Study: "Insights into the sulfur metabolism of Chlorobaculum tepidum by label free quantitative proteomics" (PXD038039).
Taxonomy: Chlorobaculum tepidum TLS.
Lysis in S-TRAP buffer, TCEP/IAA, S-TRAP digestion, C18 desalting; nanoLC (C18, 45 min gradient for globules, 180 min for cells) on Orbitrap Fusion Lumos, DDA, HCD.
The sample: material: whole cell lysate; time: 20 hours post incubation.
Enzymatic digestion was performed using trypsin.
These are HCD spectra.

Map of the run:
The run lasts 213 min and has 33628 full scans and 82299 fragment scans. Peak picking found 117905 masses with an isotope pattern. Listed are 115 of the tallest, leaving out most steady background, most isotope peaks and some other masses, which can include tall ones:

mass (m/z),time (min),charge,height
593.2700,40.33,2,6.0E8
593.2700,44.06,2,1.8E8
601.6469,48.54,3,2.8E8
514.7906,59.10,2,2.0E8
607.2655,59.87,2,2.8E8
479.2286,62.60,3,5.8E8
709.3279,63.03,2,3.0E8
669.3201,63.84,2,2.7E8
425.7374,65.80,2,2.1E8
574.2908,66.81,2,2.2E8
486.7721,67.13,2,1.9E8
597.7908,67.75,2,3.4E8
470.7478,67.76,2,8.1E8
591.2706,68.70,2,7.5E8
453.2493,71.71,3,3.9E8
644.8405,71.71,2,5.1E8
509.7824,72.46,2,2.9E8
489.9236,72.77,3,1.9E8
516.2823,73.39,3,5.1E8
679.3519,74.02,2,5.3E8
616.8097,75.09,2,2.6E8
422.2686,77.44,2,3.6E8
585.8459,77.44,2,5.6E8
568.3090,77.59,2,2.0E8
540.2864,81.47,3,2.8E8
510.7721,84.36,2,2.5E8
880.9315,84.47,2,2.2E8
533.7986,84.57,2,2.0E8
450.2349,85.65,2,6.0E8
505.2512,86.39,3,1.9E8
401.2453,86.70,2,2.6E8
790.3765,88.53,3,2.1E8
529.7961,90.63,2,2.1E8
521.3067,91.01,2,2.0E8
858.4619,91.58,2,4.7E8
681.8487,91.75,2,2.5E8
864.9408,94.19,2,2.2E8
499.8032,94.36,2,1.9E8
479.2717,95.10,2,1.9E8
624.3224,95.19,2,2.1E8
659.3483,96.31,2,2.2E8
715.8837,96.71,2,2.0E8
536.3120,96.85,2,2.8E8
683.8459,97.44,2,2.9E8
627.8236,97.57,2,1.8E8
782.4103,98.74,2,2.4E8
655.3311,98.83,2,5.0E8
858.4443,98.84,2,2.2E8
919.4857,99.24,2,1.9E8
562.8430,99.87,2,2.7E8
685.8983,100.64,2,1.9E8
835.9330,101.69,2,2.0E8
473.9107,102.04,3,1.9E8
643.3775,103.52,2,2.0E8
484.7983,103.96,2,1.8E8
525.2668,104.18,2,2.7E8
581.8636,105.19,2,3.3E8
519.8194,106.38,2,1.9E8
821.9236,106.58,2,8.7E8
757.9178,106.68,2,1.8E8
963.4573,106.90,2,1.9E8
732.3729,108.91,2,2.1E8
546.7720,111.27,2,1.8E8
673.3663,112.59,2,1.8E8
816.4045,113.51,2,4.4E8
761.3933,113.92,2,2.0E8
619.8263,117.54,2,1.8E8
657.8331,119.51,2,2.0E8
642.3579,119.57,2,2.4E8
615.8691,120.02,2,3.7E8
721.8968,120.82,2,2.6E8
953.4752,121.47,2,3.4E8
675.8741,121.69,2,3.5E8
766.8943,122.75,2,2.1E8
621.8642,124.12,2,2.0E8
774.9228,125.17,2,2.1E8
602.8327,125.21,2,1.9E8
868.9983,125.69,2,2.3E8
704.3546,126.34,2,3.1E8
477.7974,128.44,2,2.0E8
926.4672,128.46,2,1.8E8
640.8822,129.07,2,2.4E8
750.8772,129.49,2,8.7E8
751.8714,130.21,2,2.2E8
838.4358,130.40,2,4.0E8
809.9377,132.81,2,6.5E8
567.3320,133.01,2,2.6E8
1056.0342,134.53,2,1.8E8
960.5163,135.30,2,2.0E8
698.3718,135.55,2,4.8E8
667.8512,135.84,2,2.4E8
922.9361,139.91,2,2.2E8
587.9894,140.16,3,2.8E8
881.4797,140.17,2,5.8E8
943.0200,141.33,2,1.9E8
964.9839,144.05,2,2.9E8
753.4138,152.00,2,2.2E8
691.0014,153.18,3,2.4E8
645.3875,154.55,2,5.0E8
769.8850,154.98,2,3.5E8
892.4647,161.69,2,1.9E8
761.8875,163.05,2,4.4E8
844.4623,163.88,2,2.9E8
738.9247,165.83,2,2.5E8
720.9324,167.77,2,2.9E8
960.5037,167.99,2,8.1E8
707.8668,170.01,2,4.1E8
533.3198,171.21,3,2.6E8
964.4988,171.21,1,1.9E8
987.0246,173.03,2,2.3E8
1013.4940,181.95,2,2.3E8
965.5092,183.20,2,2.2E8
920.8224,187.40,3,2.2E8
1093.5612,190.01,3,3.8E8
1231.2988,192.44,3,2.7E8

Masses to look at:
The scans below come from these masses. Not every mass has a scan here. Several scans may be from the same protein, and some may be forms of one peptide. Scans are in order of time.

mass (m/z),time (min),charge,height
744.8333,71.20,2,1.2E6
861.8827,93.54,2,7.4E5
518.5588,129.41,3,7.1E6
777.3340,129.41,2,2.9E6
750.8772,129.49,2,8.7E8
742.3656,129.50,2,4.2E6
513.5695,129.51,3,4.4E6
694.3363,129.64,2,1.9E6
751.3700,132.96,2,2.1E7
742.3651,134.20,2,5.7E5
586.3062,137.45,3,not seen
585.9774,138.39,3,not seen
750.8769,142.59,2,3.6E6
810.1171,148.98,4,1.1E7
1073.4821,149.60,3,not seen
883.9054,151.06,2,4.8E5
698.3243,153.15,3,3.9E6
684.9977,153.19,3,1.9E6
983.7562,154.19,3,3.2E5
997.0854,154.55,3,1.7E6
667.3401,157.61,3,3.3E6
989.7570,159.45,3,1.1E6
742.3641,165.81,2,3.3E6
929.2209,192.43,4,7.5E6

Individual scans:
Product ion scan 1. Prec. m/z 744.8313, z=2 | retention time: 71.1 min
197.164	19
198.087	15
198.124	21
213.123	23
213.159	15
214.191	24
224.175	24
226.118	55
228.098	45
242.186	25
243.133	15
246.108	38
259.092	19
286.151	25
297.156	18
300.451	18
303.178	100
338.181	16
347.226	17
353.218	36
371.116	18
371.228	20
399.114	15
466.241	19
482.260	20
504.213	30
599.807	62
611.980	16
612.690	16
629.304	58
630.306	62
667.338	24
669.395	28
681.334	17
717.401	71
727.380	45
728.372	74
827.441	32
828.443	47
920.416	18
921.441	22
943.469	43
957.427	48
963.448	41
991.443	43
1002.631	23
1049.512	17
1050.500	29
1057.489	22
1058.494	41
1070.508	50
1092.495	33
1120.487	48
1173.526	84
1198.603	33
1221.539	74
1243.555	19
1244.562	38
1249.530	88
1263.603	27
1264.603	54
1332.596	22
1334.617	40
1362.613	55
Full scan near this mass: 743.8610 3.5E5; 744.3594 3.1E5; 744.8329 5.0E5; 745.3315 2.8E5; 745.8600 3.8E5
Ions assigned: y2 (338.18) | y3 (466.24) | y4 (629.30) | y5 (728.37) | y6 (827.44) | y8 (1057.49) | y10 (1243.56) | b3 (246.11) | b3-18 (228.10)
Suggested sequence: TGSADDDVVYQYR (high, 90%)
Source protein: Uncharacterized protein (CT1804, Q8KBI3)

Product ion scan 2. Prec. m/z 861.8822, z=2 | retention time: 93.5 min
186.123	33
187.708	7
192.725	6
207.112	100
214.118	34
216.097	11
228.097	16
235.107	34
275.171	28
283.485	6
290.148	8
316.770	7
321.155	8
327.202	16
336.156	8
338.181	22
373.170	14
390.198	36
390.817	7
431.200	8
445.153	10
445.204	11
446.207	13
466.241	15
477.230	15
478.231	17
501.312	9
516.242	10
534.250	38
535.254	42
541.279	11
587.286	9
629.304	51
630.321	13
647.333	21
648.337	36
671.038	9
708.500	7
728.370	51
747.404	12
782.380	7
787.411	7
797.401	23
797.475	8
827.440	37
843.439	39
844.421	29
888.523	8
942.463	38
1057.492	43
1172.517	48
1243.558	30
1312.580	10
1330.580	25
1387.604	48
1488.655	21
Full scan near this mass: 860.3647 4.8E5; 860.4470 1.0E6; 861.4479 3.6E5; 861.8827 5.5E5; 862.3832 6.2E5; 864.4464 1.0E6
Relative to scan 1, the neutral mass is about 234.10 Da heavier. Recurring here: that scan's y2, y3, y4, y5, y6, y8 and y10.
Ions assigned: y2 (338.18) | y3 (466.24) | y4 (629.30) | y5 (728.37) | y6 (827.44) | y7 (942.46) | y8 (1057.49) | y9 (1172.52) | y10 (1243.56) | y11 (1330.58) | y12 (1387.60) | y13 (1488.66) | b2 (235.11) | b3 (336.16) | y2-17 (321.16) | y11-18 (1312.58) | a2 (207.11) | int GSA (216.10) | int DDDV (445.15) | int DVVY (477.23)
Suggested sequence: SFTGSADDDVVYQYR (very high, 99%)
Source protein: Uncharacterized protein (CT1804, Q8KBI3)

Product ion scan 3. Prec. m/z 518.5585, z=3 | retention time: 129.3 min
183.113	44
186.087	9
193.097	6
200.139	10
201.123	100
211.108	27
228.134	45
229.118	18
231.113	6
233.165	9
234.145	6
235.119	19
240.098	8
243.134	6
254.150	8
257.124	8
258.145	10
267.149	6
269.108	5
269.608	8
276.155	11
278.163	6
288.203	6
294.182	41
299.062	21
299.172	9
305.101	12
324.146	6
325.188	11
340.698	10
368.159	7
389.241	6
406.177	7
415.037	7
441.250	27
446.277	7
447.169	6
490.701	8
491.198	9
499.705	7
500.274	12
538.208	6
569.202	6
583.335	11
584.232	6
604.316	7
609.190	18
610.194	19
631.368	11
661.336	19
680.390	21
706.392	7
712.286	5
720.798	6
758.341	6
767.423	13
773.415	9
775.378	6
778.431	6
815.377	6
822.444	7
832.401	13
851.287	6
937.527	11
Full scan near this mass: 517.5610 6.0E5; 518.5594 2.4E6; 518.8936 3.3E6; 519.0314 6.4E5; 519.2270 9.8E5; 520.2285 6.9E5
Ions assigned: y2 (294.18) | y4 (604.32) | y5 (661.34) | y6 (775.38) | y7 (832.40) | y13^2 (720.80) | b2 (228.13) | b3 (299.17) | b5 (441.25) | b6 (609.19) | y7-17 (815.38) | y13-17^2 (712.29) | b2-17 (211.11) | a2 (200.14) | int NAA (257.12) | int GYF (368.16)
Suggested sequence: LNAAADLGNGYFFK + an iron(III) ion in place of three protons (+52.911 Da) (site open) (high, 90%)
Source protein: Uncharacterized protein (CT1804, Q8KBI3)

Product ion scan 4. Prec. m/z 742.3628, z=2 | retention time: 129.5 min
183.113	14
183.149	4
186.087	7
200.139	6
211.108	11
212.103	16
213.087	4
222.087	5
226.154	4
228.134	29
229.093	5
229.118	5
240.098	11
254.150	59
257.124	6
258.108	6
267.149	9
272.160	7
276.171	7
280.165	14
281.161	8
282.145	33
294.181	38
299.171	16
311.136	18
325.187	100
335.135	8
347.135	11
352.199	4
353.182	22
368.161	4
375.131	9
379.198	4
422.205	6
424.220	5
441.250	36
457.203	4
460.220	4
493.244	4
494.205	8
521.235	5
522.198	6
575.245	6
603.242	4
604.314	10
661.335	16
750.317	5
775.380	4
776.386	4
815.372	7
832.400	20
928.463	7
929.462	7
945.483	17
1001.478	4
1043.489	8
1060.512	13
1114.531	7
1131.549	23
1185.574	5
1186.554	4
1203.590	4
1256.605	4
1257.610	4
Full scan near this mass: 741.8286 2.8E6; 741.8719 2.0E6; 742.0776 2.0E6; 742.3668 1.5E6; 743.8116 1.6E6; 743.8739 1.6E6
Ions assigned: none
Suggested sequence: no peptide assigned

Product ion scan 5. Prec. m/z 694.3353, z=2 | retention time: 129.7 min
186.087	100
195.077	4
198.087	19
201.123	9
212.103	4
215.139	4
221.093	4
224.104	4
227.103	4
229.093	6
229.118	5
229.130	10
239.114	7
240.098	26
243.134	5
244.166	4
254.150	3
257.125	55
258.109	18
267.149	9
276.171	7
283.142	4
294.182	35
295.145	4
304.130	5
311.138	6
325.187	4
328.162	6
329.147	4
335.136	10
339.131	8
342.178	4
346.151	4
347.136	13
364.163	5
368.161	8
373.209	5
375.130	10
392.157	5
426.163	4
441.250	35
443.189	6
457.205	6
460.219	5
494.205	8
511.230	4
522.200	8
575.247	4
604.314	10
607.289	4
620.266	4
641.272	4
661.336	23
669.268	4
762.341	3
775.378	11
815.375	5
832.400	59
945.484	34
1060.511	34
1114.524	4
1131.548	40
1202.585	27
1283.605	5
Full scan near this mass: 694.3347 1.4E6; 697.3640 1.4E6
Compared with scan 3, the neutral mass is about 166.00 Da lighter. Recurring here: scan 3's y2, y4, y5, y6 and y7. Moved by the same mass: that scan's b6 to 443.19 (b5 here).
Ions assigned: y2 (294.18) | y3 (441.25) | y4 (604.31) | y5 (661.34) | y6 (775.38) | y7 (832.40) | y8 (945.48) | y9 (1060.51) | y10 (1131.55) | y11 (1202.59) | b2 (186.09) | b3 (257.13) | b4 (328.16) | b5 (443.19) | y2-18 (276.17) | y7-17 (815.38) | y10-17 (1114.52) | b3-18 (239.11) | b3-17 (240.10) | b4-17 (311.14) | b5-17 (426.16) | a3 (229.13) | int DL-28 (201.12) | int GY (221.09) | int GNG (229.09) | int DL (229.12) | int AAD (258.11) | int FF-28 (267.15) | int FF (295.15) | int AAAD (329.15) | int NGY (335.14) | int LGNG (342.18) | int GYF (368.16) | int GNGY (392.16)
Suggested sequence: NAAADLGNGYFFK (very high, 99%)
Source protein: Uncharacterized protein (CT1804, Q8KBI3)

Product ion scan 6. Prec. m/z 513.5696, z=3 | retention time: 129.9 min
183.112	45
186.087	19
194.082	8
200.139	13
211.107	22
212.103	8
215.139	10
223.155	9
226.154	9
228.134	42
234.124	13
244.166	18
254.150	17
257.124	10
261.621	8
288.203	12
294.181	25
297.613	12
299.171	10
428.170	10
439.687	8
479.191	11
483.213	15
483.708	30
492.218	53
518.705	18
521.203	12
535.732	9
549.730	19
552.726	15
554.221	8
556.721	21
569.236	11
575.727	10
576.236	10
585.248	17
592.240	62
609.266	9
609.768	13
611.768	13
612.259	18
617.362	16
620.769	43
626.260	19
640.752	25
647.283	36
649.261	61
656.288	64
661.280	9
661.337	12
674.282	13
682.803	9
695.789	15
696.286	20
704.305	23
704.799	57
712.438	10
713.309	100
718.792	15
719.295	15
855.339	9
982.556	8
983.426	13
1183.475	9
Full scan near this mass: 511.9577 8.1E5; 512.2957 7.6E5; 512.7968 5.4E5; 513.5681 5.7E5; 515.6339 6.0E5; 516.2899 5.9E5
Ions assigned: none
Suggested sequence: no reliable match

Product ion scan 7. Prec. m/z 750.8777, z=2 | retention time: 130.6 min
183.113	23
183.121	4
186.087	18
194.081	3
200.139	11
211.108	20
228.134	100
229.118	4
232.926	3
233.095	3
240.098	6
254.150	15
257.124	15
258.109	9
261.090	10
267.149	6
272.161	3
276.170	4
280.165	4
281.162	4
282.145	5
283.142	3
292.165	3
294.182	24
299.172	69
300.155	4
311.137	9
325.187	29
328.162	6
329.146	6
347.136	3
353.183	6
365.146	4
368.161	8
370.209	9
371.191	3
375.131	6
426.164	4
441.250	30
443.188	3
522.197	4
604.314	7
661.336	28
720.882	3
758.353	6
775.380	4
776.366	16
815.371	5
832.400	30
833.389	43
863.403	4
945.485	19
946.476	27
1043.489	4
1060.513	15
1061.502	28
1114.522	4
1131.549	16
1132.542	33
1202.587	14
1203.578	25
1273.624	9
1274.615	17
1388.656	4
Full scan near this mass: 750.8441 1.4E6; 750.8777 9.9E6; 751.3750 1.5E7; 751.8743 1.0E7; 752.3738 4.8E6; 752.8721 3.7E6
Compared with scan 3, this peptide measures about 52.91 Da lighter. The peaks in common include that scan's b2, b3, b5, y2, y4, y5, y6 and y7.
Ions assigned: y2 (294.18) | y4 (604.31) | y5 (661.34) | y6 (775.38) | y7 (832.40) | y8 (945.49) | y10 (1131.55) | y11 (1202.59) | y12 (1273.62) | b2 (228.13) | b3 (299.17) | b4 (370.21) | b5 (441.25) | b11 (1060.51) | y2-18 (276.17) | y6-17 (758.35) | y7-17 (815.37) | y10-17 (1114.52) | b2-17 (211.11) | b3-18 (281.16) | b3-17 (282.15) | b4-17 (353.18) | b11-17 (1043.49) | a2 (200.14) | int NA (186.09) | int DL (229.12) | int NAA (257.12) | int AAD (258.11) | int YF-28 (283.14) | int ADL (300.16) | int YF (311.14) | int NAAA (328.16) | int AAAD (329.15) | int GYF (368.16) | int AADL (371.19)
Suggested sequence: LNAAADLGNGYFFK (very high, 99%)
Source protein: Uncharacterized protein (CT1804, Q8KBI3)

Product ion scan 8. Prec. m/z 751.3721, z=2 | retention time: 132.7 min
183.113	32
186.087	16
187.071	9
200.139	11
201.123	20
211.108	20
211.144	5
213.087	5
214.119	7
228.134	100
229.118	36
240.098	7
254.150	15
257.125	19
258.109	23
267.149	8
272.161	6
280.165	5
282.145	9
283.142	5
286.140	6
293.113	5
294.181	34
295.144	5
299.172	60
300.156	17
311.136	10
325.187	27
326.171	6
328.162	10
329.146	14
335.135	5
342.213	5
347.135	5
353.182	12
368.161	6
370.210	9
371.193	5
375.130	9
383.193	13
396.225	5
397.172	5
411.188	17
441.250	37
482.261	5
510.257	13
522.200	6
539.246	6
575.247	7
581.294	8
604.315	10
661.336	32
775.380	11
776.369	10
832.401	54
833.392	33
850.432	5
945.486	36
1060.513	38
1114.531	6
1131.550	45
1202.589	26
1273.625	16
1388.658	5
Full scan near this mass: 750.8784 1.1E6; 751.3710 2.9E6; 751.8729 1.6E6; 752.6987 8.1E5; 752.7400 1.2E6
Compared with scan 7, the neutral mass is about 0.99 Da heavier. The peaks in common include that scan's y4, y5, y6, y7, y8, y10, y11 and y12. Moved by the same mass: that scan's b2 to 229.12, b3 to 300.16, b4 to 371.19.
Ions assigned: y2 (294.18) | y3 (441.25) | y4 (604.32) | y5 (661.34) | y6 (775.38) | y7 (832.40) | y8 (945.49) | y9 (1060.51) | y10 (1131.55) | y11 (1202.59) | y12 (1273.63) | y13 (1388.66) | b2 (229.12) | b3 (300.16) | b4 (371.19) | y10-17 (1114.53) | b2-18 (211.11) | b3-18 (282.15) | b4-18 (353.18) | b6-18 (539.25) | a2 (201.12) | a3 (272.16) | int N(+0.98)A (187.07) | int AAA (214.12) | int N(+0.98)AA (258.11) | int FF-28 (267.15) | int DLG (286.14) | int FF (295.14) | int N(+0.98)AAA (329.15) | int NGY (335.14) | int GYF (368.16)
Suggested sequence: LN(+0.98)AAADLGNGYFFK (moderate, 65%); or LNAAADLGNGYFFK isolated at M+1 (very low, 30%)
Either deamidation, or the instrument picked a heavier isotope.
Source protein: Uncharacterized protein (CT1804, Q8KBI3)

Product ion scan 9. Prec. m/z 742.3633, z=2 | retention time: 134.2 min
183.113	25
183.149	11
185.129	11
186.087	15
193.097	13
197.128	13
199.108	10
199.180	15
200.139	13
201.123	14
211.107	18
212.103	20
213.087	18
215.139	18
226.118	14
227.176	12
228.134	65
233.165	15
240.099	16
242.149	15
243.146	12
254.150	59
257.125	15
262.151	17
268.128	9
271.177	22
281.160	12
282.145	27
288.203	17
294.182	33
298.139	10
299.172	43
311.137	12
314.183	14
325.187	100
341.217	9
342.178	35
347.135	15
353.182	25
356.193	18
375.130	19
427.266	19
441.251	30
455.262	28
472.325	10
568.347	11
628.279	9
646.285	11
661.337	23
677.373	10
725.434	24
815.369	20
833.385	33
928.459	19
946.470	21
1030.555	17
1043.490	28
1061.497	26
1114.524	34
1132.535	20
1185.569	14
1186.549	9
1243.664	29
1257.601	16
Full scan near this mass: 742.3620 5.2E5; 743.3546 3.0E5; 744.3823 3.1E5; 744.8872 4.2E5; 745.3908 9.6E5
Against scan 7, this peptide measures about 17.03 Da lighter. Shared peaks include that scan's b2, b3, b5, y2 and y5. Shifted by that mass: that scan's b11 to 1043.49, y7 to 815.37, y8 to 928.46, y10 to 1114.52, y11 to 1185.57.
Ions assigned: y2 (294.18) | y5 (661.34) | y7 (815.37) | y8 (928.46) | y10 (1114.52) | y11 (1185.57) | b2 (228.13) | b3 (299.17) | b5 (441.25) | b11 (1043.49) | b2-17 (211.11) | b3-18 (281.16) | b3-17 (282.15) | b4-17 (353.18) | a2 (200.14) | a3 (271.18) | int NAA (257.13) | int LGN(-17.03) (268.13) | int GN(-17.03)GY (375.13)
Suggested sequence: LNAAADLGN(-17.03)GYFFK (moderate, 75%)
Source protein: Uncharacterized protein (CT1804, Q8KBI3), if the peptide is right

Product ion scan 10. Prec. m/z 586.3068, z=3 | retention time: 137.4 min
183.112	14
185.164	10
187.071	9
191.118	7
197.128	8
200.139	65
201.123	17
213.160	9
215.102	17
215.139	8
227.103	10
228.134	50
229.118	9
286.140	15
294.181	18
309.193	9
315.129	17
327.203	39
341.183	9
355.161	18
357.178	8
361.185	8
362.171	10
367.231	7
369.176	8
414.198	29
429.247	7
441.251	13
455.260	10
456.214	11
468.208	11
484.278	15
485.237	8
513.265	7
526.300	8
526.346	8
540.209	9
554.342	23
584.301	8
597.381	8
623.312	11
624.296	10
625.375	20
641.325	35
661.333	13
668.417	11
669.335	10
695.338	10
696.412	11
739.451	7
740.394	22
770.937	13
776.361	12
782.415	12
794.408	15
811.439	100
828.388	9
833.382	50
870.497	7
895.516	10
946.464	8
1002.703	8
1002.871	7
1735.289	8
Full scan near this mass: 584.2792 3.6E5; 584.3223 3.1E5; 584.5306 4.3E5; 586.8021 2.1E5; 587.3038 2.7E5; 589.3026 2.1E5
Relative to scan 5, the neutral mass is about 369.24 Da heavier. Shared peaks include scan 5's y2, y3 and y5.
Ions assigned: y2 (294.18) | y3 (441.25) | y5 (661.33) | y6 (776.36) | y7 (833.38) | y8 (946.46) | b5 (554.34) | b6 (625.38) | b7 (696.41) | b8 (811.44) | b8-17 (794.41) | a5 (526.35) | a6 (597.38) | a7 (668.42) | int DLG (286.14) | int ADLG (357.18)
Suggested sequence: VRLNAAADLGN(+0.98)GYFFK (very high, 99%)
Source protein: Uncharacterized protein (CT1804, Q8KBI3)

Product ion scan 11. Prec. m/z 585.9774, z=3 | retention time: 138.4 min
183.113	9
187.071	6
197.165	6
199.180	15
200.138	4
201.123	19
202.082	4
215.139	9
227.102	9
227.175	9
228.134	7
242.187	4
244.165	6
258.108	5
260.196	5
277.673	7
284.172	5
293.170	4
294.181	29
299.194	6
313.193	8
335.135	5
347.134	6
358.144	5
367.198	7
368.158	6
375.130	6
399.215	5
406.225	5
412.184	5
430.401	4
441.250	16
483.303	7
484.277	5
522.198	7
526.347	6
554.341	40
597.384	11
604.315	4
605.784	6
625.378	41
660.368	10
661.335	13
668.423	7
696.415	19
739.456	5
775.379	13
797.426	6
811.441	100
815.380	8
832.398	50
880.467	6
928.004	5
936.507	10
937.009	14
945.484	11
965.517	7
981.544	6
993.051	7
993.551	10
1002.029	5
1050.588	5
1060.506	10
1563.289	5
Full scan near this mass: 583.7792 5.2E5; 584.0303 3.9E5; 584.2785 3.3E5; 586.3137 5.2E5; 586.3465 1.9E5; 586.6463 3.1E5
Relative to scan 10, the neutral mass is about 0.99 Da lighter. Recurring here: scan 10's b5, b6, b7, b8, y2, y3 and y5. Moved by the same mass: that scan's y6 to 775.38, y7 to 832.40, y8 to 945.48.
Ions assigned: y2 (294.18) | y3 (441.25) | y4 (604.32) | y5 (661.34) | y6 (775.38) | y7 (832.40) | y8 (945.48) | y9 (1060.51) | b4 (483.30) | b5 (554.34) | b5^2 (277.67) | b6 (625.38) | b6^2 (313.19) | b7 (696.42) | b8 (811.44) | b8^2 (406.23) | b10 (981.54) | y7-17 (815.38) | a5 (526.35) | a6 (597.38) | a7 (668.42) | int AD (187.07) | int LN-28 (200.14) | int LN (228.13) | int AAD (258.11) | int NGY (335.14) | int GYF (368.16)
Suggested sequence: VRLNAAADLGNGYFFK (very high, 99%)
Source protein: Uncharacterized protein (CT1804, Q8KBI3)

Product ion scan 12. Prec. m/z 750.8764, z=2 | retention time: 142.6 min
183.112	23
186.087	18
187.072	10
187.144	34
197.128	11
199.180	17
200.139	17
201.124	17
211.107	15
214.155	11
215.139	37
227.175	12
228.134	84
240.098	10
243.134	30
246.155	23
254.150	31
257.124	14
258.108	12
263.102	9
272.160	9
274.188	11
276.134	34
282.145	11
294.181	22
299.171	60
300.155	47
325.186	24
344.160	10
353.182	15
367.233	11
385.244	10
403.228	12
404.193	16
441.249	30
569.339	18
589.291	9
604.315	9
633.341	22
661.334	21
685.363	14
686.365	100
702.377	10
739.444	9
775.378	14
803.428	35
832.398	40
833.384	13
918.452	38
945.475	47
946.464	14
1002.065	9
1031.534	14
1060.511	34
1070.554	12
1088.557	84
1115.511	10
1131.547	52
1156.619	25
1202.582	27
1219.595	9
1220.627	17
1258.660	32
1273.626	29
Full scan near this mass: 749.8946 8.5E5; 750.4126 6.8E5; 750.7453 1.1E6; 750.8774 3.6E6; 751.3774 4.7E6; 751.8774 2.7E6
The same precursor as scan 7, but 12 min later. The peaks in common include that scan's y4, y5, y6, y7, y8, y10, y11 and y12.
Ions assigned: y2 (294.18) | y4 (604.32) | y5 (661.33) | y6 (775.38) | y7 (832.40) | y8 (945.48) | y10 (1131.55) | y11 (1202.58) | y12 (1273.63) | b2 (228.13) | b3 (299.17) | b5 (441.25) | b11 (1060.51) | b2-17 (211.11) | b3-17 (282.15) | b4-17 (353.18) | a2 (200.14) | int NAA (257.12) | int AAD (258.11) | int ADL (300.16)
Suggested sequence: LNAAADLGNGYFFK (very high, 99%)
Source protein: Uncharacterized protein (CT1804, Q8KBI3)

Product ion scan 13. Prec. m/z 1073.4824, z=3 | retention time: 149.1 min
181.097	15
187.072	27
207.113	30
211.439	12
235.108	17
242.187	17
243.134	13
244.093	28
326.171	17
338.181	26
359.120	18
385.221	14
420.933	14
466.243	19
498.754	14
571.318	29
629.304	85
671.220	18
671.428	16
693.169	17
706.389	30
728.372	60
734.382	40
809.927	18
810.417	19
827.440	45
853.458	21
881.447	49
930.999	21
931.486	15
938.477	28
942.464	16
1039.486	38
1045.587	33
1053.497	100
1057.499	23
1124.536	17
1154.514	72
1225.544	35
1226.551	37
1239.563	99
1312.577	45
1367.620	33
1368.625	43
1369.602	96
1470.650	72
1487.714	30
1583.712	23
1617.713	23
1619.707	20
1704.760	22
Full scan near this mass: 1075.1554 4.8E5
Compared with scan 2, this peptide measures about 1495.68 Da heavier. Recurring here: that scan's y2, y3, y4, y5, y6 and y7.
Ions assigned: y2 (338.18) | y3 (466.24) | y4 (629.30) | y5 (728.37) | y6 (827.44) | y7 (942.46) | y8 (1039.49) | y9 (1154.51) | y10 (1225.54) | y11 (1312.58) | y12 (1369.60) | y13 (1470.65) | y14 (1617.71) | y15 (1704.76) | b3 (385.22) | b5 (571.32) | b6 (734.38) | b7 (881.45) | b8 (938.48) | b9 (1053.50) | b10 (1124.54) | b11 (1239.56) | b12 (1367.62) | y6-17 (810.42) | b14-18 (1583.71) | a6 (706.39) | a7 (853.46) | int DA (187.07) | int FS-28 (207.11) | int FS (235.11) | int DQ (244.09) | int GDAD (359.12) | y10 iso1 (1226.55) | b12 iso1 (1368.63)
Suggested sequence: LRDVSYFGDADQFSFTGSADD(-18.01)DVVYQYR (moderate, 65%); or LRDVSYFGDADQFSFTGSAD(-18.01)DDVVYQYR (very low, 20%)
Localization is not certain.
Source protein: Uncharacterized protein (CT1804, Q8KBI3)

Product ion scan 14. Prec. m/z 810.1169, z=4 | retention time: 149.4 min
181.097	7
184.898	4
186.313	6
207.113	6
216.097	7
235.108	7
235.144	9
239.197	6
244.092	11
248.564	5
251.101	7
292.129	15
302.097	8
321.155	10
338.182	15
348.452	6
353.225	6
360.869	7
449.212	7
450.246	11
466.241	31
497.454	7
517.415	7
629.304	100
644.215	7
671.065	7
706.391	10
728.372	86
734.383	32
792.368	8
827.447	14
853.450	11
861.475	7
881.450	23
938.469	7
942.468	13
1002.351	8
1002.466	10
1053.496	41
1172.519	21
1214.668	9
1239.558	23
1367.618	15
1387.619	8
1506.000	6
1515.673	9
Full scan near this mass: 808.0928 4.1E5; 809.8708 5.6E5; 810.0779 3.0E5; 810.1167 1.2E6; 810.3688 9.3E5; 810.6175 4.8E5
Ions assigned: y2 (338.18) | y3 (466.24) | y4 (629.30) | y5 (728.37) | y6 (827.45) | y7 (942.47) | y9 (1172.52) | y12 (1387.62) | b6 (734.38) | b7 (881.45) | b8 (938.47) | b9 (1053.50) | b11 (1239.56) | b12 (1367.62) | y2-17 (321.16) | y3-17 (449.21) | b14-18^2 (792.37) | a6 (706.39) | a7 (853.45) | int FS-28 (207.11) | int GSA (216.10) | int FS (235.11) | int DQ (244.09) | int SY (251.10) | int YQ (292.13) | int DAD (302.10)
Suggested sequence: LRDVSYFGDADQFSFTGSADDDVVYQYR isolated at M+1 (very high, 99%)
Source protein: Uncharacterized protein (CT1804, Q8KBI3)

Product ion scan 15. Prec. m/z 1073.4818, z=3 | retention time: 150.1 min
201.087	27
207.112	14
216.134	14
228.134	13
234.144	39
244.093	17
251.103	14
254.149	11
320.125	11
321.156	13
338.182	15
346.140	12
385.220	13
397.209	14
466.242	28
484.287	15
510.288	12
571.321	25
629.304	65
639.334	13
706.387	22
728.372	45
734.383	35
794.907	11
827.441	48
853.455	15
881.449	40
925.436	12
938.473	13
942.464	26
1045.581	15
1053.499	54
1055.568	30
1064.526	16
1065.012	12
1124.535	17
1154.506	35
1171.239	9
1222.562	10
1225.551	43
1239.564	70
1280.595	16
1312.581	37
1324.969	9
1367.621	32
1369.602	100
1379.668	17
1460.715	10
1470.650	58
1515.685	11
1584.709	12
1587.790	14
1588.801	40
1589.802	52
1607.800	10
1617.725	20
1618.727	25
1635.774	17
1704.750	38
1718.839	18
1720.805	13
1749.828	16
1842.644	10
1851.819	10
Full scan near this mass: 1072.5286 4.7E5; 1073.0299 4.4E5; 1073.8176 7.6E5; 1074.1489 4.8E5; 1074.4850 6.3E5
Ions assigned: y2 (338.18) | y3 (466.24) | y4 (629.30) | y5 (728.37) | y6 (827.44) | y7 (942.46) | y9 (1154.51) | y10 (1225.55) | y11 (1312.58) | y12 (1369.60) | y13 (1470.65) | y14 (1617.73) | y15 (1704.75) | y16 (1851.82) | b3 (385.22) | b4 (484.29) | b5 (571.32) | b6 (734.38) | b7 (881.45) | b8 (938.47) | b9 (1053.50) | b10 (1124.54) | b11 (1239.56) | b12 (1367.62) | y2-17 (321.16) | b14-17 (1584.71) | a6 (706.39) | a7 (853.46) | int DQ (244.09) | int SY (251.10) | int FGD (320.13) | y14 iso1 (1618.73)
Suggested sequence: LRDVSYFGDADQFSFTGSAD(-18.01)DDVVYQYR (low, 45%); or LRDVSYFGDADQFSFTGSADD(-18.01)DVVYQYR (low, 45%)
Localization is not certain.
Source protein: Uncharacterized protein (CT1804, Q8KBI3)

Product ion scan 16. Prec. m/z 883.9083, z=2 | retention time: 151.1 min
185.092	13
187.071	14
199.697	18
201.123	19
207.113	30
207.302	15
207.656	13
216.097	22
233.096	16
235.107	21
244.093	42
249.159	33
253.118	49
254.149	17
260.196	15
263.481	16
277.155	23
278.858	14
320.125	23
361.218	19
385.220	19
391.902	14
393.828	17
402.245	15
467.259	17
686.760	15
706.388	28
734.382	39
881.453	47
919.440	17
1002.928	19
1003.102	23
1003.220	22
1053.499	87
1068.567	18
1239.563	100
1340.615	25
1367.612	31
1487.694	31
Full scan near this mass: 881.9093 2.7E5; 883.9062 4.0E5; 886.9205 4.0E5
Ions assigned: y2 (253.12) | b3 (385.22) | b6 (734.38) | b7 (881.45) | b9 (1053.50) | b11 (1239.56) | b12 (1367.61) | y2-18 (235.11) | b4-17 (467.26) | a6 (706.39) | int DA (187.07) | int DQ-28 (216.10) | int DQ (244.09) | int FGD (320.13)
Suggested sequence: LRDVSYFGDADQFSF (very high, 99%)
Source protein: Uncharacterized protein (CT1804, Q8KBI3)

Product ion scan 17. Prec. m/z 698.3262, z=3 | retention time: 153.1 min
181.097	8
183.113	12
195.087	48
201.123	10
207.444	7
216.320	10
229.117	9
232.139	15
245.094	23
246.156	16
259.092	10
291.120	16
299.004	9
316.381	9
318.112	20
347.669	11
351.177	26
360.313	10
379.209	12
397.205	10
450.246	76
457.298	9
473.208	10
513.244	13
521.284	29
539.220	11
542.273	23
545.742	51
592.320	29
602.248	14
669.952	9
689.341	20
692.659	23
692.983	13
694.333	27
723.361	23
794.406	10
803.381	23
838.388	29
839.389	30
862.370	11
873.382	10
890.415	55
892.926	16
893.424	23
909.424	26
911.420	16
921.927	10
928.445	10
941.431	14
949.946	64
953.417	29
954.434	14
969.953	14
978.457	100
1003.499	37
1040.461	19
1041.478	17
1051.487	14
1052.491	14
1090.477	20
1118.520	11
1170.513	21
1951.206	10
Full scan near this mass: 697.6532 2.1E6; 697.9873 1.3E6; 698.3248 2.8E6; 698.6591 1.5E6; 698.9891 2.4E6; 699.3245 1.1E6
Ions assigned: y2 (232.14) | y3 (379.21) | y4 (542.27) | y5 (689.34) | y6 (803.38) | y7 (890.42) | y8 (1003.50) | y9 (1118.52) | y15^2 (892.93) | y16^2 (949.95) | y17^2 (978.46) | b2 (195.09) | b8 (862.37) | b10 (1090.48) | b10^2 (545.74) | y7-17 (873.38) | y16-17^2 (941.43) | y17-17^2 (969.95) | b3-18 (291.12) | parent-17^3 (692.66) | int IS-18 (183.11) | int IS (201.12) | int LD (229.12) | y15^2 iso1 (893.42)
Suggested sequence: HGNTETISLDISNFYFGR with a sodium ion in place of a proton (+21.982 Da); the site is not settled (high, 90%)
Source protein: Uncharacterized protein (CT1804, Q8KBI3)

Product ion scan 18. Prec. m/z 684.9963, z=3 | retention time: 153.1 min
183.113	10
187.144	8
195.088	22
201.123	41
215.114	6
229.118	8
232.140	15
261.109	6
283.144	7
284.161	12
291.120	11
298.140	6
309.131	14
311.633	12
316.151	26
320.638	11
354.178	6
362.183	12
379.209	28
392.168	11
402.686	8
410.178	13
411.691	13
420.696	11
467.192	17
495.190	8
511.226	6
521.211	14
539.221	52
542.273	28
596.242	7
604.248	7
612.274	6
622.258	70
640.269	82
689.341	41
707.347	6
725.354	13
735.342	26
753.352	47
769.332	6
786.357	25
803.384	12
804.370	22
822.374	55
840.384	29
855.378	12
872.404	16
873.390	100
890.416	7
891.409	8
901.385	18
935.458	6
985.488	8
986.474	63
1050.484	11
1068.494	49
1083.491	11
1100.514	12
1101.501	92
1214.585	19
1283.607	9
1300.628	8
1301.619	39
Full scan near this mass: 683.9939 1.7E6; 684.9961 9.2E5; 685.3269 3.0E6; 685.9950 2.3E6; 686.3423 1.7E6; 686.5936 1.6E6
Against scan 17, the neutral mass is about 39.99 Da lighter. Recurring here: that scan's b2, y2, y3, y4, y5 and y6.
Ions assigned: y2 (232.14) | y3 (379.21) | y4 (542.27) | y5 (689.34) | y6 (803.38) | y7 (872.40) | y8 (985.49) | y9 (1100.51) | y11 (1300.63) | b2 (195.09) | b3 (309.13) | b4 (410.18) | b5 (539.22) | b6 (640.27) | b6^2 (320.64) | b7 (753.35) | b8 (840.38) | b8^2 (420.70) | b10 (1068.49) | y2-17 (215.11) | y3-17 (362.18) | y6-17 (786.36) | y7-17 (855.38) | y9-17 (1083.49) | y11-17 (1283.61) | b3-18 (291.12) | b4-18 (392.17) | b5-18 (521.21) | b5-18^2 (261.11) | b6-18 (622.26) | b6-18^2 (311.63) | b7-18 (735.34) | b8-18 (822.37) | b8-18^2 (411.69) | b9-18 (935.46) | b10-18 (1050.48) | a5 (511.23) | a6 (612.27) | a7 (725.35) | int IS(-18.01) (183.11) | int IS (201.12) | int LD (229.12) | int DIS(-18.01) (298.14) | int SLD (316.15)
Suggested sequence: HGNTETISLDIS(-18.01)NFYFGR (high, 90%)
Source protein: Uncharacterized protein (CT1804, Q8KBI3)

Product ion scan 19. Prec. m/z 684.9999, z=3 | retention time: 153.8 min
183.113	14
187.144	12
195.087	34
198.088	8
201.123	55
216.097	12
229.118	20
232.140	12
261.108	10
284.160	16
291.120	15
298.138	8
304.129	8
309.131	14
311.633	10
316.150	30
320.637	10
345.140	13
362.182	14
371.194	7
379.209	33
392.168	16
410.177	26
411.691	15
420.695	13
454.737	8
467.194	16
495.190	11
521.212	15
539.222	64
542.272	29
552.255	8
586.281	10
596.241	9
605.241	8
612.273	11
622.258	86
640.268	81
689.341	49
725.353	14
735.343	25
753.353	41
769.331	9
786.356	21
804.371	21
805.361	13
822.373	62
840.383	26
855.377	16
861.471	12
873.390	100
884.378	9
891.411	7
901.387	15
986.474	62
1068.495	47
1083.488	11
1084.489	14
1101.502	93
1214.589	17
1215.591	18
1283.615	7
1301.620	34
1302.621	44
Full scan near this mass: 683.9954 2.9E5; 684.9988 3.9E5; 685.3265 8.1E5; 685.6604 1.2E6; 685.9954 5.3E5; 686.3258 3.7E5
Ions assigned: none
Suggested sequence: none found

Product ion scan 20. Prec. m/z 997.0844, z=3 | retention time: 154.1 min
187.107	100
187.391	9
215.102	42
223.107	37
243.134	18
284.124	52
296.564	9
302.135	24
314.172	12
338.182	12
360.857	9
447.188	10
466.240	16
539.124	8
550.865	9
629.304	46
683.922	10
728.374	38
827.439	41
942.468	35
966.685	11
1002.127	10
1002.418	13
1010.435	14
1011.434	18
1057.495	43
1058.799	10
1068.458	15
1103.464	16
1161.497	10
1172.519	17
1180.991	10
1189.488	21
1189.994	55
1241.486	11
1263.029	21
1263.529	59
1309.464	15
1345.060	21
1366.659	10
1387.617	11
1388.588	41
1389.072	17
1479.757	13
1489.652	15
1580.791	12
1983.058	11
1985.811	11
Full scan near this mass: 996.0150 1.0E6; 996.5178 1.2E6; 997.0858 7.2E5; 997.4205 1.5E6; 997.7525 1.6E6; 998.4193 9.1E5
Against scan 2, this peptide measures about 1266.48 Da heavier. Recurring here: scan 2's y3, y4, y5, y6, y7, y8, y9 and y12.
Ions assigned: y2 (338.18) | y3 (466.24) | y4 (629.30) | y5 (728.37) | y6 (827.44) | y7 (942.47) | y8 (1057.50) | y9 (1172.52) | y12 (1387.62) | y19^2 (1103.46) | y21^2 (1189.49) | y22^2 (1263.03) | b2 (215.10) | b3 (302.14) | y21-17^2 (1180.99) | b3-18 (284.12) | b4-18 (447.19) | a2 (187.11) | int DVV (314.17) | y21^2 iso1 (1189.99) | y22^2 iso1 (1263.53)
Suggested sequence: DVSYFGDADQFSFTGSADDDVVYQYR + a sodium ion in place of a proton (+21.982 Da) (site open) (high, 90%)
Source protein: Uncharacterized protein (CT1804, Q8KBI3)

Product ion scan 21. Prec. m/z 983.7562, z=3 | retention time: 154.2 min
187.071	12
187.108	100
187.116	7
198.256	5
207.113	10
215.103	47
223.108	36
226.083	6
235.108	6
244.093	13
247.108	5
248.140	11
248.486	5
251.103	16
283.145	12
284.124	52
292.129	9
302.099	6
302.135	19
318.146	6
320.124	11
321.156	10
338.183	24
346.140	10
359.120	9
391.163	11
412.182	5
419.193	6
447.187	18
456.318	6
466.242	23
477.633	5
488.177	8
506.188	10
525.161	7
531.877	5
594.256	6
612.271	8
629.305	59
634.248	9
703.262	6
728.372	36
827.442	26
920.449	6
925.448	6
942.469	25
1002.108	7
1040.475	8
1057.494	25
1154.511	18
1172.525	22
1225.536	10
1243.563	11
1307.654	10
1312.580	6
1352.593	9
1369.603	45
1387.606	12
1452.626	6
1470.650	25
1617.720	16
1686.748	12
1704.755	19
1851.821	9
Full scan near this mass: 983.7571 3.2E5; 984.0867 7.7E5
Against scan 20, the neutral mass is about 39.98 Da lighter. The peaks in common include scan 20's y2, y3, y4, y5, y6, y7, y8 and y9.
Ions assigned: y2 (338.18) | y3 (466.24) | y4 (629.31) | y5 (728.37) | y6 (827.44) | y7 (942.47) | y8 (1057.49) | y9 (1172.53) | y10 (1243.56) | y11 (1312.58) | y12 (1369.60) | y13 (1470.65) | y14 (1617.72) | y15 (1704.76) | y16 (1851.82) | b2 (215.10) | b3 (302.14) | b5 (612.27) | y2-17 (321.16) | y7-17 (925.45) | y8-17 (1040.48) | y9-18 (1154.51) | y15-18 (1686.75) | b3-18 (284.12) | b4-18 (447.19) | b5-18 (594.26) | a2 (187.11) | int DA (187.07) | int FS-28 (207.11) | int SY-28 (223.11) | int FS (235.11) | int DQ (244.09) | int SY (251.10) | int YQ (292.13) | int DAD (302.10) | int FGD (320.12) | int GDAD (359.12) | int DQF (391.16)
Suggested sequence: DVSYFGDADQFSFTGS(-18.01)ADDDVVYQYR (moderate, 75%); or DVSYFGDADQFSFTGSAD(-18.01)DDVVYQYR (very low, 15%)
Localization is not certain.
Source protein: Uncharacterized protein (CT1804, Q8KBI3)

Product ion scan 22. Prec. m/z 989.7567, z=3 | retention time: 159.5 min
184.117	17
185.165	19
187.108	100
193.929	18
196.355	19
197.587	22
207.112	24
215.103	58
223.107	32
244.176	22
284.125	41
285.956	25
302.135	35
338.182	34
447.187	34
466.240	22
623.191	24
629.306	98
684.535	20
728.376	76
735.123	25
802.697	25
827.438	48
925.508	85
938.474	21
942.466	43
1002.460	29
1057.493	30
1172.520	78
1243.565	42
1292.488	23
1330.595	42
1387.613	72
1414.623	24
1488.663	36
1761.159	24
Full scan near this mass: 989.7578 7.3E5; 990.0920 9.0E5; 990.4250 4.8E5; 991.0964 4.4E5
Compared with scan 20, this peptide measures about 21.98 Da lighter. Shared peaks include that scan's y3, y4, y5, y6, y7, y8, y9 and y12.
Ions assigned: y2 (338.18) | y3 (466.24) | y4 (629.31) | y5 (728.38) | y6 (827.44) | y7 (942.47) | y8 (1057.49) | y9 (1172.52) | y10 (1243.57) | y11 (1330.60) | y12 (1387.61) | y13 (1488.66) | b2 (215.10) | b3 (302.14) | b3-18 (284.13) | b4-18 (447.19) | a2 (187.11)
Suggested sequence: DVSYFGDADQFSFTGSADDDVVYQYR (very high, 99%)
Source protein: Uncharacterized protein (CT1804, Q8KBI3)

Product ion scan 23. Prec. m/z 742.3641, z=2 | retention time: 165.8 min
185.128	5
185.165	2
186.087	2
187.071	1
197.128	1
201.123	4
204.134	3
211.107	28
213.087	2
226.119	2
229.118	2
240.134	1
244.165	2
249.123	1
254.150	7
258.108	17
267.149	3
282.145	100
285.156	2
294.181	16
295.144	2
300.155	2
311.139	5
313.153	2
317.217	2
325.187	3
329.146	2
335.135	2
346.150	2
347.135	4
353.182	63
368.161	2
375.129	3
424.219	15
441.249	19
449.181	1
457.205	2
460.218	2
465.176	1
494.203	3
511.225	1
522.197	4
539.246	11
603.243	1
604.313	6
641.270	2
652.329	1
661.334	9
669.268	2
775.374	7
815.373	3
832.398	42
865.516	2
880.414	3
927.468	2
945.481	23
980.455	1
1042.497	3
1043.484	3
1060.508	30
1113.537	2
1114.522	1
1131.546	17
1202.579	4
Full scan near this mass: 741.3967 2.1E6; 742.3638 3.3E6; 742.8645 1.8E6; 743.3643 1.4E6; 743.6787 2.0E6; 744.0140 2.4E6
Compared with scan 12, the neutral mass is about 17.02 Da lighter. Shared peaks include that scan's y2, y4, y5, y6, y7, y8, y10 and y11. Moved by the same mass: scan 12's b2 to 211.11, b3 to 282.15, b5 to 424.22, b11 to 1043.48.
Ions assigned: y2 (294.18) | y3 (441.25) | y4 (604.31) | y5 (661.33) | y6 (775.37) | y7 (832.40) | y8 (945.48) | y9 (1060.51) | y10 (1131.55) | y11 (1202.58) | b2 (211.11) | b3 (282.15) | b4 (353.18) | b5 (424.22) | b6 (539.25) | b7 (652.33) | b10 (880.41) | b11 (1043.48) | y7-17 (815.37) | y9-18 (1042.50) | y10-18 (1113.54) | y10-17 (1114.52) | a3 (254.15) | a4 (325.19) | int AD (187.07) | int DL-28 (201.12) | int DL (229.12) | int AAD (258.11) | int FF-28 (267.15) | int LGN (285.16) | int FF (295.14) | int ADL (300.16) | int YF (311.14) | int AAAD (329.15) | int NGY (335.14) | int GYF (368.16)
Suggested sequence: LN(-17.03)AAADLGNGYFFK (moderate, 75%)
Source protein: Uncharacterized protein (CT1804, Q8KBI3), if the peptide is right

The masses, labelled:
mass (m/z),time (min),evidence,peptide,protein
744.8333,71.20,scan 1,TGSADDDVVYQYR,Uncharacterized protein (Q8KBI3)
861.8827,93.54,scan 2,SFTGSADDDVVYQYR,Uncharacterized protein (Q8KBI3)
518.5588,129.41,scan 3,LNAAADLGNGYFFK with an iron(III) ion in place of three protons (+52.911 Da); the site is not settled,Uncharacterized protein (Q8KBI3)
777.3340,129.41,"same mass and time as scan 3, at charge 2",LNAAADLGNGYFFK with an iron(III) ion in place of three protons (+52.911 Da) (unlocalised),Uncharacterized protein (Q8KBI3)
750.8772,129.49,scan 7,LNAAADLGNGYFFK,Uncharacterized protein (Q8KBI3)
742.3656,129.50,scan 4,unknown,-
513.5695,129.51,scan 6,unknown,-
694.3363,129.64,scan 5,NAAADLGNGYFFK,Uncharacterized protein (Q8KBI3)
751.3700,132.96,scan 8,LN(+0.98)AAADLGNGYFFK (uncertain),Uncharacterized protein (Q8KBI3)
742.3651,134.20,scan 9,LNAAADLGN(-17.03)GYFFK (uncertain),"Uncharacterized protein (Q8KBI3), if the peptide is right"
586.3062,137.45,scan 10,VRLNAAADLGN(+0.98)GYFFK,Uncharacterized protein (Q8KBI3)
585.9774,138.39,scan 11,VRLNAAADLGNGYFFK,Uncharacterized protein (Q8KBI3)
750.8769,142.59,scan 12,LNAAADLGNGYFFK,Uncharacterized protein (Q8KBI3)
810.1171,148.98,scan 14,LRDVSYFGDADQFSFTGSADDDVVYQYR isolated at M+1,Uncharacterized protein (Q8KBI3)
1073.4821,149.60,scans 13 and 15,LRDVSYFGDADQFSFTGSADD(-18.01)DVVYQYR (site uncertain),Uncharacterized protein (Q8KBI3)
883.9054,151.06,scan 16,LRDVSYFGDADQFSF,Uncharacterized protein (Q8KBI3)
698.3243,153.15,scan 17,HGNTETISLDISNFYFGR with a sodium ion in place of a proton (+21.982 Da) (unlocalised),Uncharacterized protein (Q8KBI3)
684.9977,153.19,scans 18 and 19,HGNTETISLDIS(-18.01)NFYFGR,Uncharacterized protein (Q8KBI3)
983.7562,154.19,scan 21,DVSYFGDADQFSFTGS(-18.01)ADDDVVYQYR (site uncertain),Uncharacterized protein (Q8KBI3)
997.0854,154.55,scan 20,"DVSYFGDADQFSFTGSADDDVVYQYR and a sodium ion in place of a proton (+21.982 Da), position not fixed by the fragments",Uncharacterized protein (Q8KBI3)
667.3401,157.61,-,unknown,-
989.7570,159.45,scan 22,DVSYFGDADQFSFTGSADDDVVYQYR,Uncharacterized protein (Q8KBI3)
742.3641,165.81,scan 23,LN(-17.03)AAADLGNGYFFK (uncertain),"Uncharacterized protein (Q8KBI3), if the peptide is right"
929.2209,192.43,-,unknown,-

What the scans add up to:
- Scans 1, 2, 3, 5, 7, 8, 10, 11, 12, 13, 14, 15, 16, 17, 18, 20, 21 and 22: 9 peptides of Uncharacterized protein (CT1804, Q8KBI3). These scans cover residues 48-91 and 110-127 of its 386 residues. Scans 9 and 23 may belong here too.